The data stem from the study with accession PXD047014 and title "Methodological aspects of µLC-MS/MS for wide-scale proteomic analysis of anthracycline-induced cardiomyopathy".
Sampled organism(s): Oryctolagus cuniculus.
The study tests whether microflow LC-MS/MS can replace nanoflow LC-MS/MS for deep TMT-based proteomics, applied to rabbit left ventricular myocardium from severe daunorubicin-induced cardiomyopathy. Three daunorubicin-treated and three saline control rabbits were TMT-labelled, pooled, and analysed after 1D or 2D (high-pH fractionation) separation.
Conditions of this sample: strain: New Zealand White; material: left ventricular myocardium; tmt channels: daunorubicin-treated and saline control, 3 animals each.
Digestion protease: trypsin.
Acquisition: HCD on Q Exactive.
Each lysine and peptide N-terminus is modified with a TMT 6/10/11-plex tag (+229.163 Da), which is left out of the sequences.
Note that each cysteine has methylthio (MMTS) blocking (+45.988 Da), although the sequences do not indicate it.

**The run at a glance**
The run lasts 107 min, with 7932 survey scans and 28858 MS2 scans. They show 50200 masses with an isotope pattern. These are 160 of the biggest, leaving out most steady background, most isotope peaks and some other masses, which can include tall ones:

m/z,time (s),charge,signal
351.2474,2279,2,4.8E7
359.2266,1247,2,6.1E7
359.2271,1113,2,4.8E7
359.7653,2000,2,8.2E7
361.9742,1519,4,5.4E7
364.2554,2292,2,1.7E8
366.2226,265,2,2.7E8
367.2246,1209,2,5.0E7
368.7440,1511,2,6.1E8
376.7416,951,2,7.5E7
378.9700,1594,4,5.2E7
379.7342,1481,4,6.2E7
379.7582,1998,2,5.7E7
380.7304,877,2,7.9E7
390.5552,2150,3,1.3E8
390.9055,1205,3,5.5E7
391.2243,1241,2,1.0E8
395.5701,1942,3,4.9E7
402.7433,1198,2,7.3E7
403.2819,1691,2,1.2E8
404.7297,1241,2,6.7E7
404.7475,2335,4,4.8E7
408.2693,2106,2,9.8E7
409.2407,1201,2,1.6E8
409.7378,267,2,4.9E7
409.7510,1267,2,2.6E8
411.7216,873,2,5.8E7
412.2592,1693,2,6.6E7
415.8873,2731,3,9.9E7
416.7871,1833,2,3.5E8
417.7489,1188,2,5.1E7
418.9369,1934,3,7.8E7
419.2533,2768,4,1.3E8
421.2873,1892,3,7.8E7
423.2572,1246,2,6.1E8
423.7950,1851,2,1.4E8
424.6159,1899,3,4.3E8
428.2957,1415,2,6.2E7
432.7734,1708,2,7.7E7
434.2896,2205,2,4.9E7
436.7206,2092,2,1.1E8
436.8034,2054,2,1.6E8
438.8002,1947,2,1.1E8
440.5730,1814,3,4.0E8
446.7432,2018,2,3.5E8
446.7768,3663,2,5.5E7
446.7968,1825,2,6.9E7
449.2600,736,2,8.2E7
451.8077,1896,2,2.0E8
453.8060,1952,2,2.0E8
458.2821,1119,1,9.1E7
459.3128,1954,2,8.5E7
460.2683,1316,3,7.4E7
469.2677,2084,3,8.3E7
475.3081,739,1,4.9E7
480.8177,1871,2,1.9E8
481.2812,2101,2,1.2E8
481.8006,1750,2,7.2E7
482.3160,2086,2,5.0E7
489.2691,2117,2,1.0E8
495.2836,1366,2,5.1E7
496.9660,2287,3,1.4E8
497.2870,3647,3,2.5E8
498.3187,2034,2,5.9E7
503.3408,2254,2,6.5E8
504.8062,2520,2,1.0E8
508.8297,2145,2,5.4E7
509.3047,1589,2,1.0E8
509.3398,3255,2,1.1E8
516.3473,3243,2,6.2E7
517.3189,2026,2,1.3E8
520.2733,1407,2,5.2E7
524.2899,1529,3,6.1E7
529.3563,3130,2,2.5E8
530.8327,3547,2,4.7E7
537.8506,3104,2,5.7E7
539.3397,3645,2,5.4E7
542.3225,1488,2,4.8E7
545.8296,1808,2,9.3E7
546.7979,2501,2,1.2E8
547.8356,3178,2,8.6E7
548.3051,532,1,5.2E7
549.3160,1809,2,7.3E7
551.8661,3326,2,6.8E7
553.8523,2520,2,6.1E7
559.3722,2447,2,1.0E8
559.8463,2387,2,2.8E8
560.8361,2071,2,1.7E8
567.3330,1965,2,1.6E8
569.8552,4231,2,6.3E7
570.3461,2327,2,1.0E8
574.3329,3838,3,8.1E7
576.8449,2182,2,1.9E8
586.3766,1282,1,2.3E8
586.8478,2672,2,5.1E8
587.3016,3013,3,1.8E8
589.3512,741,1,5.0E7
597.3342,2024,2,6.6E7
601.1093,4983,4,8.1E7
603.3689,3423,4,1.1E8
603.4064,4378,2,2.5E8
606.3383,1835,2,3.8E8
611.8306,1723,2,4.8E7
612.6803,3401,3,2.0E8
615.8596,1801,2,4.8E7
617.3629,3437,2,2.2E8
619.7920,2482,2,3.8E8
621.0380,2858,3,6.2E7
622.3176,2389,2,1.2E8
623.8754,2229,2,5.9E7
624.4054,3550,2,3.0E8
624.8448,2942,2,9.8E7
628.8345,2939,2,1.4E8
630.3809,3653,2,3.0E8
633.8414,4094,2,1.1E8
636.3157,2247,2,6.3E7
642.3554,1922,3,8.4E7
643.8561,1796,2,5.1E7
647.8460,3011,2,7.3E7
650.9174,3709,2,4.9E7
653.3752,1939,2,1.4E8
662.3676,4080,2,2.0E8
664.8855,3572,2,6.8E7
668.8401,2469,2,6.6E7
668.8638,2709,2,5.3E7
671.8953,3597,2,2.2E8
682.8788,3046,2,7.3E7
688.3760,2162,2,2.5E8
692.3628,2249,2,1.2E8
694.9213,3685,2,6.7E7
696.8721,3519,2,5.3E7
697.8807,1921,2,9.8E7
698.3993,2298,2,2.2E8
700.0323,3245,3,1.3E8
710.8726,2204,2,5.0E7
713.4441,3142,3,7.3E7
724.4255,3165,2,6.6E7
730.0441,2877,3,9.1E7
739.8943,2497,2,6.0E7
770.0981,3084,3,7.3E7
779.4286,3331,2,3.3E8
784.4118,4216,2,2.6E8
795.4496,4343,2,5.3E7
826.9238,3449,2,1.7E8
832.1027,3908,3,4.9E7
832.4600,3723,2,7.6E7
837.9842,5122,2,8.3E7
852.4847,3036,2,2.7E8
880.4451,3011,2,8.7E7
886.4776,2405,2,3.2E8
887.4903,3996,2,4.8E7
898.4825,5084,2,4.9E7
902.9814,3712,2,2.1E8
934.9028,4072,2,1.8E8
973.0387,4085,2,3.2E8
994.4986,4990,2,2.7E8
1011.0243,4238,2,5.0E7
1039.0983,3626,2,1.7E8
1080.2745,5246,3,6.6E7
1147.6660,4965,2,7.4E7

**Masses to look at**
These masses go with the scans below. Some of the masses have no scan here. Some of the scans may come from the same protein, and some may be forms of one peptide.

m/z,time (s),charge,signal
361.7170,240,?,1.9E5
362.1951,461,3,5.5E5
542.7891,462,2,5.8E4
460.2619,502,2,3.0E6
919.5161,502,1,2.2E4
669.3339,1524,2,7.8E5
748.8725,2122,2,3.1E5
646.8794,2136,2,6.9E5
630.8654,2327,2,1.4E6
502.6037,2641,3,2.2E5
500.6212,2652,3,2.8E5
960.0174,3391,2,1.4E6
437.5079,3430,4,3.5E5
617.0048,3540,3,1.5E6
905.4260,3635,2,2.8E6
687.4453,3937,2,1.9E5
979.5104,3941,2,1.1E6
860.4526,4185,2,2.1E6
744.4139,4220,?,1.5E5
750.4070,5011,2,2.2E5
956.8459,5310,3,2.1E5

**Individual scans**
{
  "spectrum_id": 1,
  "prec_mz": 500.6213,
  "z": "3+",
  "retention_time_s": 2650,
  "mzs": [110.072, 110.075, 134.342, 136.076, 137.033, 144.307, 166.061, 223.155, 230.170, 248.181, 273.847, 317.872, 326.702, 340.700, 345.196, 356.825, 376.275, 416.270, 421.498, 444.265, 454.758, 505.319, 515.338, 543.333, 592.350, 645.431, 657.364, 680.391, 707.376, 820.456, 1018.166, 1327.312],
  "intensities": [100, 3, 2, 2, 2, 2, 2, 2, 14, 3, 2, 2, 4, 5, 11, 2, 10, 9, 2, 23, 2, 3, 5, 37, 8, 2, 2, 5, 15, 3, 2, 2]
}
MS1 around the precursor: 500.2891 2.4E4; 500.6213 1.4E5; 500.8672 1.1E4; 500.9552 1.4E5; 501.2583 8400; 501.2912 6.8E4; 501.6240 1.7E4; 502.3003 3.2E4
Ions assigned:
Imm-H	110.07
intact tag	230.17
b4++	340.70
b1	345.20
y1	376.28
a2	416.27
b2	444.27
b6++	454.76
y2	505.32
a3	515.34
b3	543.33
y3	592.35
b4	680.39
y4	707.38
y5	820.46
Interpretation: DVVHIDSEK - near certain, 99%

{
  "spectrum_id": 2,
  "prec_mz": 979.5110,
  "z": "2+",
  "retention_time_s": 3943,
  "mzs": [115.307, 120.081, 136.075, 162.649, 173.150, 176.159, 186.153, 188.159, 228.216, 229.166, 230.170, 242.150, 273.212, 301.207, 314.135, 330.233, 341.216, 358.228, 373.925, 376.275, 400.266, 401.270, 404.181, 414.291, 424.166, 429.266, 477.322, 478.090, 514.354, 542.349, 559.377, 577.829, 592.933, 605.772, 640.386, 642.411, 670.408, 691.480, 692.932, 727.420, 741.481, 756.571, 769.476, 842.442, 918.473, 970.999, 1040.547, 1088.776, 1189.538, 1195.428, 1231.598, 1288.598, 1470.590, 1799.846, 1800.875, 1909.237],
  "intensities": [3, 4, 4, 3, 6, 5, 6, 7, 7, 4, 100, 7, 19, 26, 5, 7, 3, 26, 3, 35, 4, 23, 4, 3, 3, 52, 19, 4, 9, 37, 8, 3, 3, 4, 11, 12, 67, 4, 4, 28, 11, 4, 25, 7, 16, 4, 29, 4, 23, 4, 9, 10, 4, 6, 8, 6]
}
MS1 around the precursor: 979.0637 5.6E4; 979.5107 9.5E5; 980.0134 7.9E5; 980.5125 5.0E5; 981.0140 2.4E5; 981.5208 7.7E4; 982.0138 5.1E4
Ions assigned:
Imm-Y	136.08
intact tag	230.17
int LQ	242.15
a1	273.21
b1	301.21
int PTD	314.14
a2	330.23
int LQV	341.22
b2	358.23
y1	376.28
a3	401.27
b3	429.27
y2	477.32
a4	514.35
b4	542.35
y3	640.39
a5	642.41
b5	670.41
y4	727.42
a6	741.48
b6	769.48
y5	842.44
b7	918.47
prec-NH3++	971.00
y7	1040.55
y8	1189.54
b10	1231.60
Interpretation: AGALQVCPTDSYTK - near certain, 99%

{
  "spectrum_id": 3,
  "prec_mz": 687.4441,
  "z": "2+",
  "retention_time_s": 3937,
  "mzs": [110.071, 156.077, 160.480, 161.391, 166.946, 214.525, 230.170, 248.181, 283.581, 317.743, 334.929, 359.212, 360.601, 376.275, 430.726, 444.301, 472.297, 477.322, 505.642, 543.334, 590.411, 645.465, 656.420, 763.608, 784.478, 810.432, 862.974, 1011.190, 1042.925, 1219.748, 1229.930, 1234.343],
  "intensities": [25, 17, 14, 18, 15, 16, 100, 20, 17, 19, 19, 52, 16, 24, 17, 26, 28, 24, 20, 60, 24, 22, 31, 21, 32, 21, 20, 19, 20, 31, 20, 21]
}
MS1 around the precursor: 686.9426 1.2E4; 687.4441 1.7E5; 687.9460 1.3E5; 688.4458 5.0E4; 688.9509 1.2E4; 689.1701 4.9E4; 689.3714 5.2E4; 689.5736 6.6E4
Ions assigned:
intact tag	230.17
b1	359.21
y1	376.28
a2	444.30
b2	472.30
y2	477.32
b3	543.33
y3	590.41
b4	656.42
b5	784.48
Interpretation: ELALQITK - very likely, 95%

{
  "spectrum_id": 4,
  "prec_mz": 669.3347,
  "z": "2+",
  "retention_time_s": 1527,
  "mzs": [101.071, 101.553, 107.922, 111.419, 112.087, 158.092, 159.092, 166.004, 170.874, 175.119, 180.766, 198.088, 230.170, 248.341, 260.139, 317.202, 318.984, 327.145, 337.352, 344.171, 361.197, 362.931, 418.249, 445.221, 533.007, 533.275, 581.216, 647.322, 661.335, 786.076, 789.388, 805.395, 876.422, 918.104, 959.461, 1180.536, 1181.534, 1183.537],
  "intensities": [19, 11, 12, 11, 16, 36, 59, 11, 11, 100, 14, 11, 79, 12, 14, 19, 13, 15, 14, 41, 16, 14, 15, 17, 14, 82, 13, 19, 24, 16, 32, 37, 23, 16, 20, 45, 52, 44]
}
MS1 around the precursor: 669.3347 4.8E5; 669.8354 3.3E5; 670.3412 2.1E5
Ions assigned:
Imm-Q	101.07
Imm-R-NH3	112.09
y1-NH3	158.09
Imm-W	159.09
y1	175.12
intact tag	230.17
b1	317.20
y2-NH3	344.17
y2	361.20
b2	418.25
y3-NH3	445.22
b3	533.28
b4	661.34
b5	789.39
y6	805.40
b6	876.42
b7-H2O	959.46
Interpretation: STDQQSTWR - near certain, 98%

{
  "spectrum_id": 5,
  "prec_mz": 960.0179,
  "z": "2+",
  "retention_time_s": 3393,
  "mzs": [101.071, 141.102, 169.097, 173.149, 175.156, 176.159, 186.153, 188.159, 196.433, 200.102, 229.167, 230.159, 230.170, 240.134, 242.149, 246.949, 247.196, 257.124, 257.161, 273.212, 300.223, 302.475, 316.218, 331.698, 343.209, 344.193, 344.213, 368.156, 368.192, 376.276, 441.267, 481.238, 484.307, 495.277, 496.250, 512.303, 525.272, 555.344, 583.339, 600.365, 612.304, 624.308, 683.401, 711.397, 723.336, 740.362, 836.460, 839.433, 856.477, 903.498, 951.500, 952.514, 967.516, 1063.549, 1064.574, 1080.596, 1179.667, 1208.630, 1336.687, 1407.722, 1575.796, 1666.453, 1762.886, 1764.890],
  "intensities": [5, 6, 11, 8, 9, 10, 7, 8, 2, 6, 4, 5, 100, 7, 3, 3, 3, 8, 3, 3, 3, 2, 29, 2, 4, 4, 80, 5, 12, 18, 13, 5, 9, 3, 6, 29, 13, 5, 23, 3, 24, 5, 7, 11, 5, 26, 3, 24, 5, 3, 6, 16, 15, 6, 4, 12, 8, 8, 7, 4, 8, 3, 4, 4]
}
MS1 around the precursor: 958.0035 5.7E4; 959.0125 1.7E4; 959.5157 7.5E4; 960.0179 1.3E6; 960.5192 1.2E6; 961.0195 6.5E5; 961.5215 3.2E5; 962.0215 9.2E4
Ions assigned:
Imm-Q	101.07
int PA-CO	141.10
int PA	169.10
int AQ	200.10
intact tag	230.17
int PAA	240.13
int QL	242.15
int QQ	257.12
a1	316.22
b1	344.21
int PAAQ	368.19
y1	376.28
b2	441.27
a3	484.31
b3-NH3	495.28
int PAAQQ	496.25
b3	512.30
y2	525.27
a4	555.34
b4	583.34
y3	612.30
int PAAQQQ	624.31
a5	683.40
b5	711.40
y4-NH3	723.34
y4	740.36
y5	839.43
prec-NH3++	951.50
y6	952.51
b7	967.52
y7-NH3	1063.55
b8	1080.60
b9	1179.67
y8	1208.63
y9	1336.69
y10	1407.72
Interpretation: NPAAQQQLVQSCK - near certain, 99%

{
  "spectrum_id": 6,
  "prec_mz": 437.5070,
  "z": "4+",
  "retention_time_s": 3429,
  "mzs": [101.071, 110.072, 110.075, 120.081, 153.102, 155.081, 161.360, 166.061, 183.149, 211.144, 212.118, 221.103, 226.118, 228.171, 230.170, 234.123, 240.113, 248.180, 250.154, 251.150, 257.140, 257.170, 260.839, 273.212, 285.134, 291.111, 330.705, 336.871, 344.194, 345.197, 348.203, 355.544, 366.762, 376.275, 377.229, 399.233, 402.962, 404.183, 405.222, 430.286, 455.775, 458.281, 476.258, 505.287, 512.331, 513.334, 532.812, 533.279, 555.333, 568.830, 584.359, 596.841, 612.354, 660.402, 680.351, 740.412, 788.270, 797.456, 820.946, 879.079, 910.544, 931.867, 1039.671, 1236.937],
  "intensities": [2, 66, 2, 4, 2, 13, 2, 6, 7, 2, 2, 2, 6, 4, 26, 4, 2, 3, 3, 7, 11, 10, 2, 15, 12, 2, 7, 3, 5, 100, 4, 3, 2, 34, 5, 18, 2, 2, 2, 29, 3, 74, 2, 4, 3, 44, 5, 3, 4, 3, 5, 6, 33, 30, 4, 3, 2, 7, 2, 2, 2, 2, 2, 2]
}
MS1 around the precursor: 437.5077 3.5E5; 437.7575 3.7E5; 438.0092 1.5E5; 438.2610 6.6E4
Ions assigned:
Imm-H	110.07
Imm-F	120.08
int PG	155.08
int LP-CO	183.15
int LP	211.14
int PGA	226.12
intact tag	230.17
int LH	251.15
int HF-CO	257.14
y2++	257.17
int HF	285.13
y3++	330.71
b1	345.20
int PLH	348.20
y7+++	355.54
y1	376.28
y4++	399.23
int GPLH	405.22
a2	430.29
y5++	455.78
b2	458.28
y2	513.33
y7++	532.81
b3	555.33
a4	584.36
y9++	596.84
b4	612.35
y3	660.40
b6	740.41
y4	797.46
y5	910.54
Interpretation: DLPGAGPLHFHK - near certain, 99%

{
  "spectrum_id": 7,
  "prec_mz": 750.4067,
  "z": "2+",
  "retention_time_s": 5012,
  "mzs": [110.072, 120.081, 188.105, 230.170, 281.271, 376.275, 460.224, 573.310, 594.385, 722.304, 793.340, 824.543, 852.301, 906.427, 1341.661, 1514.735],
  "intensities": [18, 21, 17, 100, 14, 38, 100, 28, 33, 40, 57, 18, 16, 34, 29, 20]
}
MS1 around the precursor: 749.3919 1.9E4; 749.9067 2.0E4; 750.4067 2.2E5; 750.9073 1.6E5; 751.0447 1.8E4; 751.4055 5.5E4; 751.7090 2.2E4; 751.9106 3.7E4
Ions assigned:
Imm-F	120.08
intact tag	230.17
y1	376.28
b2	460.22
b3	573.31
y3	594.39
b4	722.30
b5	793.34
b6	906.43
Interpretation: DDLCALAFK - near certain, 99%

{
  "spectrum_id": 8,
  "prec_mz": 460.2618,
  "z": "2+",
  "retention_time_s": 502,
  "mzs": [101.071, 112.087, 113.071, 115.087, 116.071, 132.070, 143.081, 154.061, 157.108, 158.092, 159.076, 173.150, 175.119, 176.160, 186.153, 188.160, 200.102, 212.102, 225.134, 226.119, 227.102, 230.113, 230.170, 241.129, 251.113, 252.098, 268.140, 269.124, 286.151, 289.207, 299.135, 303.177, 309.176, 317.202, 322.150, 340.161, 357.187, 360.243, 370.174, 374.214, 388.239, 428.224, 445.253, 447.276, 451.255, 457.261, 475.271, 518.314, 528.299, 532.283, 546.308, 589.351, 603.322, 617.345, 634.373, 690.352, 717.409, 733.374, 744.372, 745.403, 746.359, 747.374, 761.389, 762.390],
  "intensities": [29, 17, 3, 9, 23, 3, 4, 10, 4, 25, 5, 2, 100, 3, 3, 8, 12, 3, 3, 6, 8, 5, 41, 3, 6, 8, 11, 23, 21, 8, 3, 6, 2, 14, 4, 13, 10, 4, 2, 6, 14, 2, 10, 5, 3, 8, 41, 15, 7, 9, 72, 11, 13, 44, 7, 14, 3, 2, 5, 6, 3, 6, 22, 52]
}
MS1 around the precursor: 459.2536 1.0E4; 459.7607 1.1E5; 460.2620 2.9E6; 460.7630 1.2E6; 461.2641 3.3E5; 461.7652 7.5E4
Ions assigned:
Imm-Q	101.07
Imm-R-NH3	112.09
int AA-CO	115.09
int AA	143.08
y1-H2O	157.11
y1-NH3	158.09
int AS	159.08
y1	175.12
int AQ	200.10
int ASA-H2O	212.10
int ASA	230.11
intact tag	230.17
y2-NH3	286.15
a1	289.21
y2	303.18
b1	317.20
y3-NH3	357.19
a2	360.24
y3	374.21
b2	388.24
y4-NH3	428.22
y4	445.25
a3	447.28
prec-H2O++	451.26
b3-H2O	457.26
b3	475.27
a4	518.31
b4-H2O	528.30
y5	532.28
b4	546.31
a5	589.35
y6	603.32
b5	617.35
a6	717.41
b6	745.40
Interpretation: SASAAQR - near certain, 98%

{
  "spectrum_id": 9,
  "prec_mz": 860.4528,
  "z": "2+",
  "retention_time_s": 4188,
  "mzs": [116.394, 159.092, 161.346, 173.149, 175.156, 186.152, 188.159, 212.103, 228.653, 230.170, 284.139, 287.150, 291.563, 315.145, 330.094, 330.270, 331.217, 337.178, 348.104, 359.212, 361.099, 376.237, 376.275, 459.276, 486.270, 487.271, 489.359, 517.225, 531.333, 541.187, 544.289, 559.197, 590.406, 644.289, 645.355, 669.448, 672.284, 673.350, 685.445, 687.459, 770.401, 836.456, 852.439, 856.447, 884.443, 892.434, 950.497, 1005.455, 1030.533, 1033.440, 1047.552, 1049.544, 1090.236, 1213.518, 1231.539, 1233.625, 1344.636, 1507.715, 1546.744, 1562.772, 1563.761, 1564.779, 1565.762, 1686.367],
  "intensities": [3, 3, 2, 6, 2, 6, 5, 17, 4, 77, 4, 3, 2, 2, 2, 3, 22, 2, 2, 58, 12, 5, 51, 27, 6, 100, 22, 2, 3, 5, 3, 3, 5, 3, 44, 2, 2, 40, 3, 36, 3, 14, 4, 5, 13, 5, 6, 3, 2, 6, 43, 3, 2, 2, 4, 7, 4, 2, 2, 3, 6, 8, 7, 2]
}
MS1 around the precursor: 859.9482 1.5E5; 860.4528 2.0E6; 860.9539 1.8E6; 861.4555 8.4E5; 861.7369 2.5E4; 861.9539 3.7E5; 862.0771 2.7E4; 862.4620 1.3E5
Ions assigned:
Imm-W	159.09
int PN	212.10
intact tag	230.17
int WP	284.14
int QW-CO	287.15
int QW	315.15
int CPT-H2O	330.09
a1	331.22
int CPT	348.10
b1	359.21
int PNC	361.10
y1	376.28
a2	459.28
b2	487.27
y2	489.36
int PNCPT	559.20
y3	590.41
a3	645.36
y4-H2O	669.45
int PNCPTI	672.28
b3	673.35
y4	687.46
b4	770.40
y5	836.46
a5	856.45
b5	884.44
y6	950.50
y7-NH3	1030.53
b6	1033.44
y7	1047.55
b8	1231.54
y8	1233.63
b9	1344.64
Interpretation: EQWPNCPTIK - near certain, 99%

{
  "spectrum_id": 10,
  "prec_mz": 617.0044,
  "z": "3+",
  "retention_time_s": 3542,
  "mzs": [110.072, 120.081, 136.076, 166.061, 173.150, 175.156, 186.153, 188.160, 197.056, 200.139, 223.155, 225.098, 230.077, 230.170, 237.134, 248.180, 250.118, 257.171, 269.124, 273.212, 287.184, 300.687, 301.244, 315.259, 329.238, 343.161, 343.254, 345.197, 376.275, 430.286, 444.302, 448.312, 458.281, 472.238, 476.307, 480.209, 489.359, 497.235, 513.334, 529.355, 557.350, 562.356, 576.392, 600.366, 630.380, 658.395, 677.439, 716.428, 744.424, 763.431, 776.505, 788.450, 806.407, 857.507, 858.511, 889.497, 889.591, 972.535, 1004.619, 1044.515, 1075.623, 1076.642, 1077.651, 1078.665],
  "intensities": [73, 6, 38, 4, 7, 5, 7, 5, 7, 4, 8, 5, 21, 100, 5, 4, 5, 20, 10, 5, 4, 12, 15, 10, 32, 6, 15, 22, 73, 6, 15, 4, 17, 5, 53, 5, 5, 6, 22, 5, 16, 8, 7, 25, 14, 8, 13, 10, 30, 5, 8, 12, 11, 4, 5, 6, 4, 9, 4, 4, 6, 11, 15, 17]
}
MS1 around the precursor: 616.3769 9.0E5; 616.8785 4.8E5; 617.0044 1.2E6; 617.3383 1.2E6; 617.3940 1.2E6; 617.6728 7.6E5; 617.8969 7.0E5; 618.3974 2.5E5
Ions assigned:
Imm-H	110.07
Imm-F	120.08
Imm-Y	136.08
int SH	225.10
int DN	230.08
intact tag	230.17
y2++	257.17
int PGN	269.12
y3++	300.69
a1	301.24
b1	329.24
int NLD	343.16
y1	376.28
a2	448.31
b2	476.31
int PGNLD	497.24
y2	513.33
y3	600.37
b4	630.38
a5	716.43
b5	744.42
y4	763.43
b6	857.51
b7	972.54
Interpretation: VFPGNLDNYSHK - near certain, 99%

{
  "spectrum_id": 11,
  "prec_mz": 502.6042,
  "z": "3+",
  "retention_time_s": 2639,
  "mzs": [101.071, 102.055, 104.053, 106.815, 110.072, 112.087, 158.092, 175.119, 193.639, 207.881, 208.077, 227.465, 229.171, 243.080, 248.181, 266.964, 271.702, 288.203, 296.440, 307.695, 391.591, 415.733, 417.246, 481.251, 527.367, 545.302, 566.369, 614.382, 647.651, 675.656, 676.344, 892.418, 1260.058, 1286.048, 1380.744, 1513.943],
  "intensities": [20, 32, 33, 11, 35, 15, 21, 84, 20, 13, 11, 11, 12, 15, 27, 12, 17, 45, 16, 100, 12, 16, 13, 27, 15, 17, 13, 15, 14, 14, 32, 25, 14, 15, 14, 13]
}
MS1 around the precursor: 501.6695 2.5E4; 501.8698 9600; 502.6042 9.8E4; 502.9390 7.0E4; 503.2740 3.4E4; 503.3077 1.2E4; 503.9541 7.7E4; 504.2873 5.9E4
Ions assigned:
Imm-Q	101.07
Imm-E	102.06
Imm-M	104.05
Imm-R-NH3	112.09
y1-NH3	158.09
y1	175.12
b1++	193.64
y2	288.20
b3++	307.70
b5++	415.73
y3	417.25
b6++	481.25
y4	545.30
b3	614.38
y5	676.34
y7	892.42
Interpretation: RLDSEMQELR - near certain, 99%

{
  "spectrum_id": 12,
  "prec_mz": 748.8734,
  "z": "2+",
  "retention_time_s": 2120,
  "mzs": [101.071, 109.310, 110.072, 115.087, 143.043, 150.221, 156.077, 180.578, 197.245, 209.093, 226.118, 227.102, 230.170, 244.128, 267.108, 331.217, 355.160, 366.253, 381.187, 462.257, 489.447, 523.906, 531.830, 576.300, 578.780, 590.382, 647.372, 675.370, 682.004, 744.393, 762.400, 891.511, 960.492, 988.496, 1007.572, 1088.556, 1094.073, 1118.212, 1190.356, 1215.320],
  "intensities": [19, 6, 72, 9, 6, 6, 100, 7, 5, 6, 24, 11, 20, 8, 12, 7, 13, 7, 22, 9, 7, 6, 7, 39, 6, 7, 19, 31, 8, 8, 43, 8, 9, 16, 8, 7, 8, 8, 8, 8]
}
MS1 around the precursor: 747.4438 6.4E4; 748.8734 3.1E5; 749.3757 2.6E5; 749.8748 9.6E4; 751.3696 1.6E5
Ions assigned:
Imm-Q	101.07
Imm-H	110.07
y1	156.08
int PE-H2O	209.09
int QP	226.12
int PE	227.10
intact tag	230.17
y2-NH3	267.11
b1	331.22
int PEQ	355.16
y3	381.19
b2	462.26
b3	576.30
a4	647.37
b4	675.37
b5-H2O	744.39
b5	762.40
b7	988.50
Interpretation: TMNVSPEQPQH - near certain, 99%

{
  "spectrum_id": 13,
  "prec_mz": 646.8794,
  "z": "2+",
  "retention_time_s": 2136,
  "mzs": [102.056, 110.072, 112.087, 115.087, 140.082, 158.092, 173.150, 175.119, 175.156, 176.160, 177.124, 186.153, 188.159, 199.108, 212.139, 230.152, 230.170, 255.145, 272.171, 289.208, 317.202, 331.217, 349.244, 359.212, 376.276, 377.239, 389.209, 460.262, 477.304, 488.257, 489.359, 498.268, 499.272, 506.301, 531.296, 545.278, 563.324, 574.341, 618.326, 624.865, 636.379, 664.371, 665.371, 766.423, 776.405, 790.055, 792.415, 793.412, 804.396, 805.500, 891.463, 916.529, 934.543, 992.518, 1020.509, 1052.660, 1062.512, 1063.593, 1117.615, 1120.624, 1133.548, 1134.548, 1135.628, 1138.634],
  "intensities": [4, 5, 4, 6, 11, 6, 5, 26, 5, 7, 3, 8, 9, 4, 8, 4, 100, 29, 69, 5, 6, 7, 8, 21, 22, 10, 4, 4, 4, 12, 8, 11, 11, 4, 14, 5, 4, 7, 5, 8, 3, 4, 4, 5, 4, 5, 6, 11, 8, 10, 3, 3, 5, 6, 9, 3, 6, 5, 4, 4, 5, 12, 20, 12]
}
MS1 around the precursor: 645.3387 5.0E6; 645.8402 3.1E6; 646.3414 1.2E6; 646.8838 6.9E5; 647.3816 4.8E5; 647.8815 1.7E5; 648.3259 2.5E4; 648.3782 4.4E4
Ions assigned:
Imm-E	102.06
intact tag	230.17
a1	331.22
b1	359.21
y1	376.28
a2	460.26
b2	488.26
y2	489.36
b3	545.28
a6	776.41
b6	804.40
y6	805.50
y7-H2O	916.53
y7	934.54
Interpretation: EEGTGTLK - likely, 65%

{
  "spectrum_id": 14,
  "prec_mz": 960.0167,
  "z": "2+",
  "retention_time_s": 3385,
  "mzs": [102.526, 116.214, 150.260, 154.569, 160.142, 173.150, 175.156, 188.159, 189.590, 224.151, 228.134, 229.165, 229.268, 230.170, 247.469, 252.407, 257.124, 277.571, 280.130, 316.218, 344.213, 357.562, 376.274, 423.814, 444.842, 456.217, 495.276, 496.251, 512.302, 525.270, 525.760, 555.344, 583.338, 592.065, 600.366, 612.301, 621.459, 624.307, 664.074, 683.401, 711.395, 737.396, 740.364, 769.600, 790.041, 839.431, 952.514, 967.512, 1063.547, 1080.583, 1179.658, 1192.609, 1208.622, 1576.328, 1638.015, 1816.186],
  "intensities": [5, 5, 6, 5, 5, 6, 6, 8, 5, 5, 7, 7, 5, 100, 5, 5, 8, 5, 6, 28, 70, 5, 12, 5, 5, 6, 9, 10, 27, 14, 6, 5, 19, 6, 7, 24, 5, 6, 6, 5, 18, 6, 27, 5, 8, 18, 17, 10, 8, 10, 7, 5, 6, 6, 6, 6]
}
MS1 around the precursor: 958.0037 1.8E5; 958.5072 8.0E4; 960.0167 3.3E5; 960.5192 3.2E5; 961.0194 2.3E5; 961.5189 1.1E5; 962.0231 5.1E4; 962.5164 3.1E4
The same precursor as scan 5 and at about the same time. Recurring here: scan 5's b9, y1, y2, y3, y4, y5, y6 and y8.
Ions assigned:
int VQ	228.13
intact tag	230.17
int QQ	257.12
a1	316.22
b1	344.21
y1	376.27
int AQQQ	456.22
b3-NH3	495.28
int PAAQQ	496.25
b3	512.30
y2	525.27
a4	555.34
b4	583.34
y3	612.30
int PAAQQQ	624.31
a5	683.40
b5	711.40
y4	740.36
y5	839.43
y6	952.51
b7	967.51
y7-NH3	1063.55
b8	1080.58
b9	1179.66
y8	1208.62
Interpretation: NPAAQQQLVQSCK - near certain, 99%

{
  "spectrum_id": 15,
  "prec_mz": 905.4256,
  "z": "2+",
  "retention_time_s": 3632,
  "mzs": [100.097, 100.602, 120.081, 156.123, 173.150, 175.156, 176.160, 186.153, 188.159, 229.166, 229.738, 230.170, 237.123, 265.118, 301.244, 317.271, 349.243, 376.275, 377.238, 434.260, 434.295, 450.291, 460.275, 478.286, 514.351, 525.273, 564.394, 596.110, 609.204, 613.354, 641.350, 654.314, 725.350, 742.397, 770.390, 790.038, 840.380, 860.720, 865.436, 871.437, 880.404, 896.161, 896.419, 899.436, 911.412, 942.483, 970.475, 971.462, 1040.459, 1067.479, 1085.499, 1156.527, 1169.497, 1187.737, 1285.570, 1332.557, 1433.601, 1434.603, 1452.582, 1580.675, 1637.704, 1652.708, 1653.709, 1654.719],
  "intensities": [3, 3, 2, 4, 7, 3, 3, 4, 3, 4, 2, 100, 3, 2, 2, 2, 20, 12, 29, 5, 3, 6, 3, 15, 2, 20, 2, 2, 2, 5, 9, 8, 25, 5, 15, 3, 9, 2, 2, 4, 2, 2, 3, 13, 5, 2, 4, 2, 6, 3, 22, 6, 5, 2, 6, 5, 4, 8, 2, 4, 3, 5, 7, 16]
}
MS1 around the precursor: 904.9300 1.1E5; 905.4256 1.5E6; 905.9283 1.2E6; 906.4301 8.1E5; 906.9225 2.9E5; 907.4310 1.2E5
Ions assigned:
Imm-F	120.08
intact tag	230.17
int TY-CO	237.12
int TY	265.12
a1	349.24
y1	376.28
b1	377.24
a2	450.29
b2-H2O	460.28
b2	478.29
y2	525.27
a3	613.35
b3	641.35
y3	654.31
y4	725.35
a4	742.40
b4	770.39
y5	840.38
a5	871.44
prec-H2O++	896.42
b5	899.44
y6	911.41
b6	970.48
y7	1040.46
b7-H2O	1067.48
b7	1085.50
b8	1156.53
y8	1169.50
b9	1285.57
y9	1332.56
y10	1433.60
Interpretation: FTYEEADAECK - near certain, 99%

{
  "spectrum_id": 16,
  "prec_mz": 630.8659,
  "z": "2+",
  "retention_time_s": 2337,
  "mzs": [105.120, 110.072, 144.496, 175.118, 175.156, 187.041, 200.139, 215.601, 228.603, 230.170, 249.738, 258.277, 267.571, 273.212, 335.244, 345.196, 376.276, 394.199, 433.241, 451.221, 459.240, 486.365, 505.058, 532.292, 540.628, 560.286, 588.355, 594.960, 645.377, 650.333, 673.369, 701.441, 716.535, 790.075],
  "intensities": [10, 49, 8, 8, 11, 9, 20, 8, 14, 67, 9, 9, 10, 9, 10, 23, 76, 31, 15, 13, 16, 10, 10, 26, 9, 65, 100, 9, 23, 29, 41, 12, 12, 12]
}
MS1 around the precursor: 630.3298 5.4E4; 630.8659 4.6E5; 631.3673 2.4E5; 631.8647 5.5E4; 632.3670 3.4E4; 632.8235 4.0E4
Ions assigned:
intact tag	230.17
b1	345.20
y1	376.28
b2	459.24
a3	532.29
b3	560.29
y3	588.36
a4	645.38
b4	673.37
y4	701.44
Interpretation: DNTIPDK - very likely, 95%

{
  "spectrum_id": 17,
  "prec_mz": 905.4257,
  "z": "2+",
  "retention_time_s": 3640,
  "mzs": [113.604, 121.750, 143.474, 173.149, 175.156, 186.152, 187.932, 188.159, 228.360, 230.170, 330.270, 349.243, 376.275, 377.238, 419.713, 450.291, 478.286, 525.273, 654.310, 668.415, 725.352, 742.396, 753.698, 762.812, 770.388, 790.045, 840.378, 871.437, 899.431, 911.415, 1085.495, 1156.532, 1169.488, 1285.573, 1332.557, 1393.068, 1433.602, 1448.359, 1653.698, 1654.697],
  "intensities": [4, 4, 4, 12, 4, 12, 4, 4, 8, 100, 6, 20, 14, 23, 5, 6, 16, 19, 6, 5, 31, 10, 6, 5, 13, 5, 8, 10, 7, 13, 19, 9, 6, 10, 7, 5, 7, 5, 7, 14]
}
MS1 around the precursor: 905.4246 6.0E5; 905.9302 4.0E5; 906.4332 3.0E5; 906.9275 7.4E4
The same precursor as scan 15 and at about the same time. Shared peaks include that scan's y2, y3, y4, y5, y6, y8, y9 and y10.
Ions assigned:
intact tag	230.17
a1	349.24
y1	376.28
b1	377.24
a2	450.29
b2	478.29
y2	525.27
y3	654.31
y4	725.35
a4	742.40
b4	770.39
y5	840.38
a5	871.44
b5	899.43
y6	911.42
b7	1085.50
b8	1156.53
y8	1169.49
b9	1285.57
y9	1332.56
y10	1433.60
Interpretation: FTYEEADAECK - near certain, 99%

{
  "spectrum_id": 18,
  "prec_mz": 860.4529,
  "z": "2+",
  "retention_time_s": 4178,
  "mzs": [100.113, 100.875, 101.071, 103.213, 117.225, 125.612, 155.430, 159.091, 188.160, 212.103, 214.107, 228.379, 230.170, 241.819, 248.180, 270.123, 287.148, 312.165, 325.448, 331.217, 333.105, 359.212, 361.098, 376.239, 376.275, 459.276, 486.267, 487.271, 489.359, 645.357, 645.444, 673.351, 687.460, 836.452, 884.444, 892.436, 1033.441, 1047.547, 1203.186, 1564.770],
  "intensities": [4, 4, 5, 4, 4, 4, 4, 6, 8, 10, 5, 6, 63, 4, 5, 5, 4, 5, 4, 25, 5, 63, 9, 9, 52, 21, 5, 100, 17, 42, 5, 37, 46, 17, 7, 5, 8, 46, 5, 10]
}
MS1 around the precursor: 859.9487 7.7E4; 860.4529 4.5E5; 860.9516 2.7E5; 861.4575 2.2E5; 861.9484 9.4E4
The same precursor as scan 9 and at about the same time. The peaks in common include that scan's b3, b5, b6, y1, y2, y4, y5 and y7.
Ions assigned:
Imm-Q	101.07
Imm-W	159.09
int PN	212.10
intact tag	230.17
a1	331.22
b1	359.21
int PNC	361.10
y1	376.28
a2	459.28
b2	487.27
y2	489.36
a3	645.36
b3	673.35
y4	687.46
y5	836.45
b5	884.44
b6	1033.44
y7	1047.55
Interpretation: EQWPNCPTIK - near certain, 99%

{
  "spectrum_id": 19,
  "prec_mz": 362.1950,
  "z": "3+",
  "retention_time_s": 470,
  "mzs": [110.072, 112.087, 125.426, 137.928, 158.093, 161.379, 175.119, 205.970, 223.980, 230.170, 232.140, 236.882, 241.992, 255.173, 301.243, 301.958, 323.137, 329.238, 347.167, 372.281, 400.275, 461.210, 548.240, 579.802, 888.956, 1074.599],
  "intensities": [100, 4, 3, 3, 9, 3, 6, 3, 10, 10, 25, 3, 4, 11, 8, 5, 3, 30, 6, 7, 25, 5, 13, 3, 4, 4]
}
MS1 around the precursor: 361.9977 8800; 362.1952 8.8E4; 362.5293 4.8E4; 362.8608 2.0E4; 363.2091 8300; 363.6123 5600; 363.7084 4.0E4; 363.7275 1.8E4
Ions assigned:
Imm-H	110.07
Imm-R-NH3	112.09
y1-NH3	158.09
y1	175.12
intact tag	230.17
y2	232.14
a1	301.24
b1	329.24
y3	347.17
a2	372.28
b2	400.28
y4	461.21
y5	548.24
Interpretation: VAHSNDGR - near certain, 98%

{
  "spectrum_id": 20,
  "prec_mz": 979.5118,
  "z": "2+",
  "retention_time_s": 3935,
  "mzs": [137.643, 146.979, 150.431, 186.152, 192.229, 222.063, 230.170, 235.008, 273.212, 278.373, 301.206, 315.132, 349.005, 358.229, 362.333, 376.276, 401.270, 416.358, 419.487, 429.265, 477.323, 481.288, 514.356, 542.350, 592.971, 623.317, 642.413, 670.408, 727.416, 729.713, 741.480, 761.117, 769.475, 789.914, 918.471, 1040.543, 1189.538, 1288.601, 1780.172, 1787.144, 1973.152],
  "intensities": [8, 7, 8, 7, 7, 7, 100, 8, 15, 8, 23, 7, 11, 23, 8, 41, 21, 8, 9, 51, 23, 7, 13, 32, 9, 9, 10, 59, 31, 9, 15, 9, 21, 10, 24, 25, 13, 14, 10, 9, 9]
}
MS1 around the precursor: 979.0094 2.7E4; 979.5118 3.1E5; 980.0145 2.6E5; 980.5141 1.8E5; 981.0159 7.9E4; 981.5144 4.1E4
Same precursor as scan 2 and at about the same time. Recurring here: scan 2's b5, b6, b7, y1, y2, y4, y7 and y8.
Ions assigned:
intact tag	230.17
a1	273.21
b1	301.21
b2	358.23
y1	376.28
a3	401.27
b3	429.27
y2	477.32
a4	514.36
b4	542.35
a5	642.41
b5	670.41
y4	727.42
a6	741.48
b6	769.48
b7	918.47
y7	1040.54
y8	1189.54
y9	1288.60
Interpretation: AGALQVCPTDSYTK - near certain, 99%

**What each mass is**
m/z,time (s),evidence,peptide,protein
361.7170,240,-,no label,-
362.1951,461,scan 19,VAHSNDGR,Milk fat globule EGF and factor V/VIII domain containing (G1T521)
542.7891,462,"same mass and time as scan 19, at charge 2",VAHSNDGR,Milk fat globule EGF and factor V/VIII domain containing (G1T521)
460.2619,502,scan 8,SASAAQR,TLN2
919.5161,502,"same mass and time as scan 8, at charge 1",SASAAQR,TLN2
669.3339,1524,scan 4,STDQQSTWR,ABCB6
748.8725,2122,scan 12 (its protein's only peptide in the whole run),TMNVSPEQPQH,SEC23IP (rests on one peptide)
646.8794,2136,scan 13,EEGTGTLK (uncertain),"TLN2, if the peptide is right"
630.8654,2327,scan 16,DNTIPDK,Milk fat globule EGF and factor V/VIII domain containing (G1T521)
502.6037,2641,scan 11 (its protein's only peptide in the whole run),RLDSEMQELR,GOLGA3 (rests on one peptide)
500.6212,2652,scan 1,DVVHIDSEK,PDIA5
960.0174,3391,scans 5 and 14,NPAAQQQLVQSCK,TLN2
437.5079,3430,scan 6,DLPGAGPLHFHK,ABCB6
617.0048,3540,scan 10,VFPGNLDNYSHK,Milk fat globule EGF and factor V/VIII domain containing (G1T521)
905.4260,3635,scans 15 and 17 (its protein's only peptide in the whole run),FTYEEADAECK,VCAN (rests on one peptide)
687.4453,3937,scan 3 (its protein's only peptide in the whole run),ELALQITK,DDX46 (rests on one peptide)
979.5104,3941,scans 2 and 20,AGALQVCPTDSYTK,TLN2
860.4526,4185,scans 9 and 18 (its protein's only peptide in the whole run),EQWPNCPTIK,CTSB (rests on one peptide)
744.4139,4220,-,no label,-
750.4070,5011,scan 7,DDLCALAFK,GFM2
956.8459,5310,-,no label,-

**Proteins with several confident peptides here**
- Scans 2, 5, 8, 14 and 20: 3 peptides of Talin 2 (TLN2, G1T4P7). These scans cover residues 947-959, 1929-1942 and 2357-2363 of its 2536 residues. Scan 13 may belong here too.
- Scans 4 and 6: 2 peptides of ATP-binding cassette sub-family B member 6 (ABCB6, G1T8R2). These scans cover residues 232-240 and 576-587 of its 856 residues.
- Scans 10, 16 and 19: 3 peptides of Milk fat globule EGF and factor V/VIII domain containing (G1T521). These scans cover residues 373-379, 456-463 and 478-489 of its 522 residues.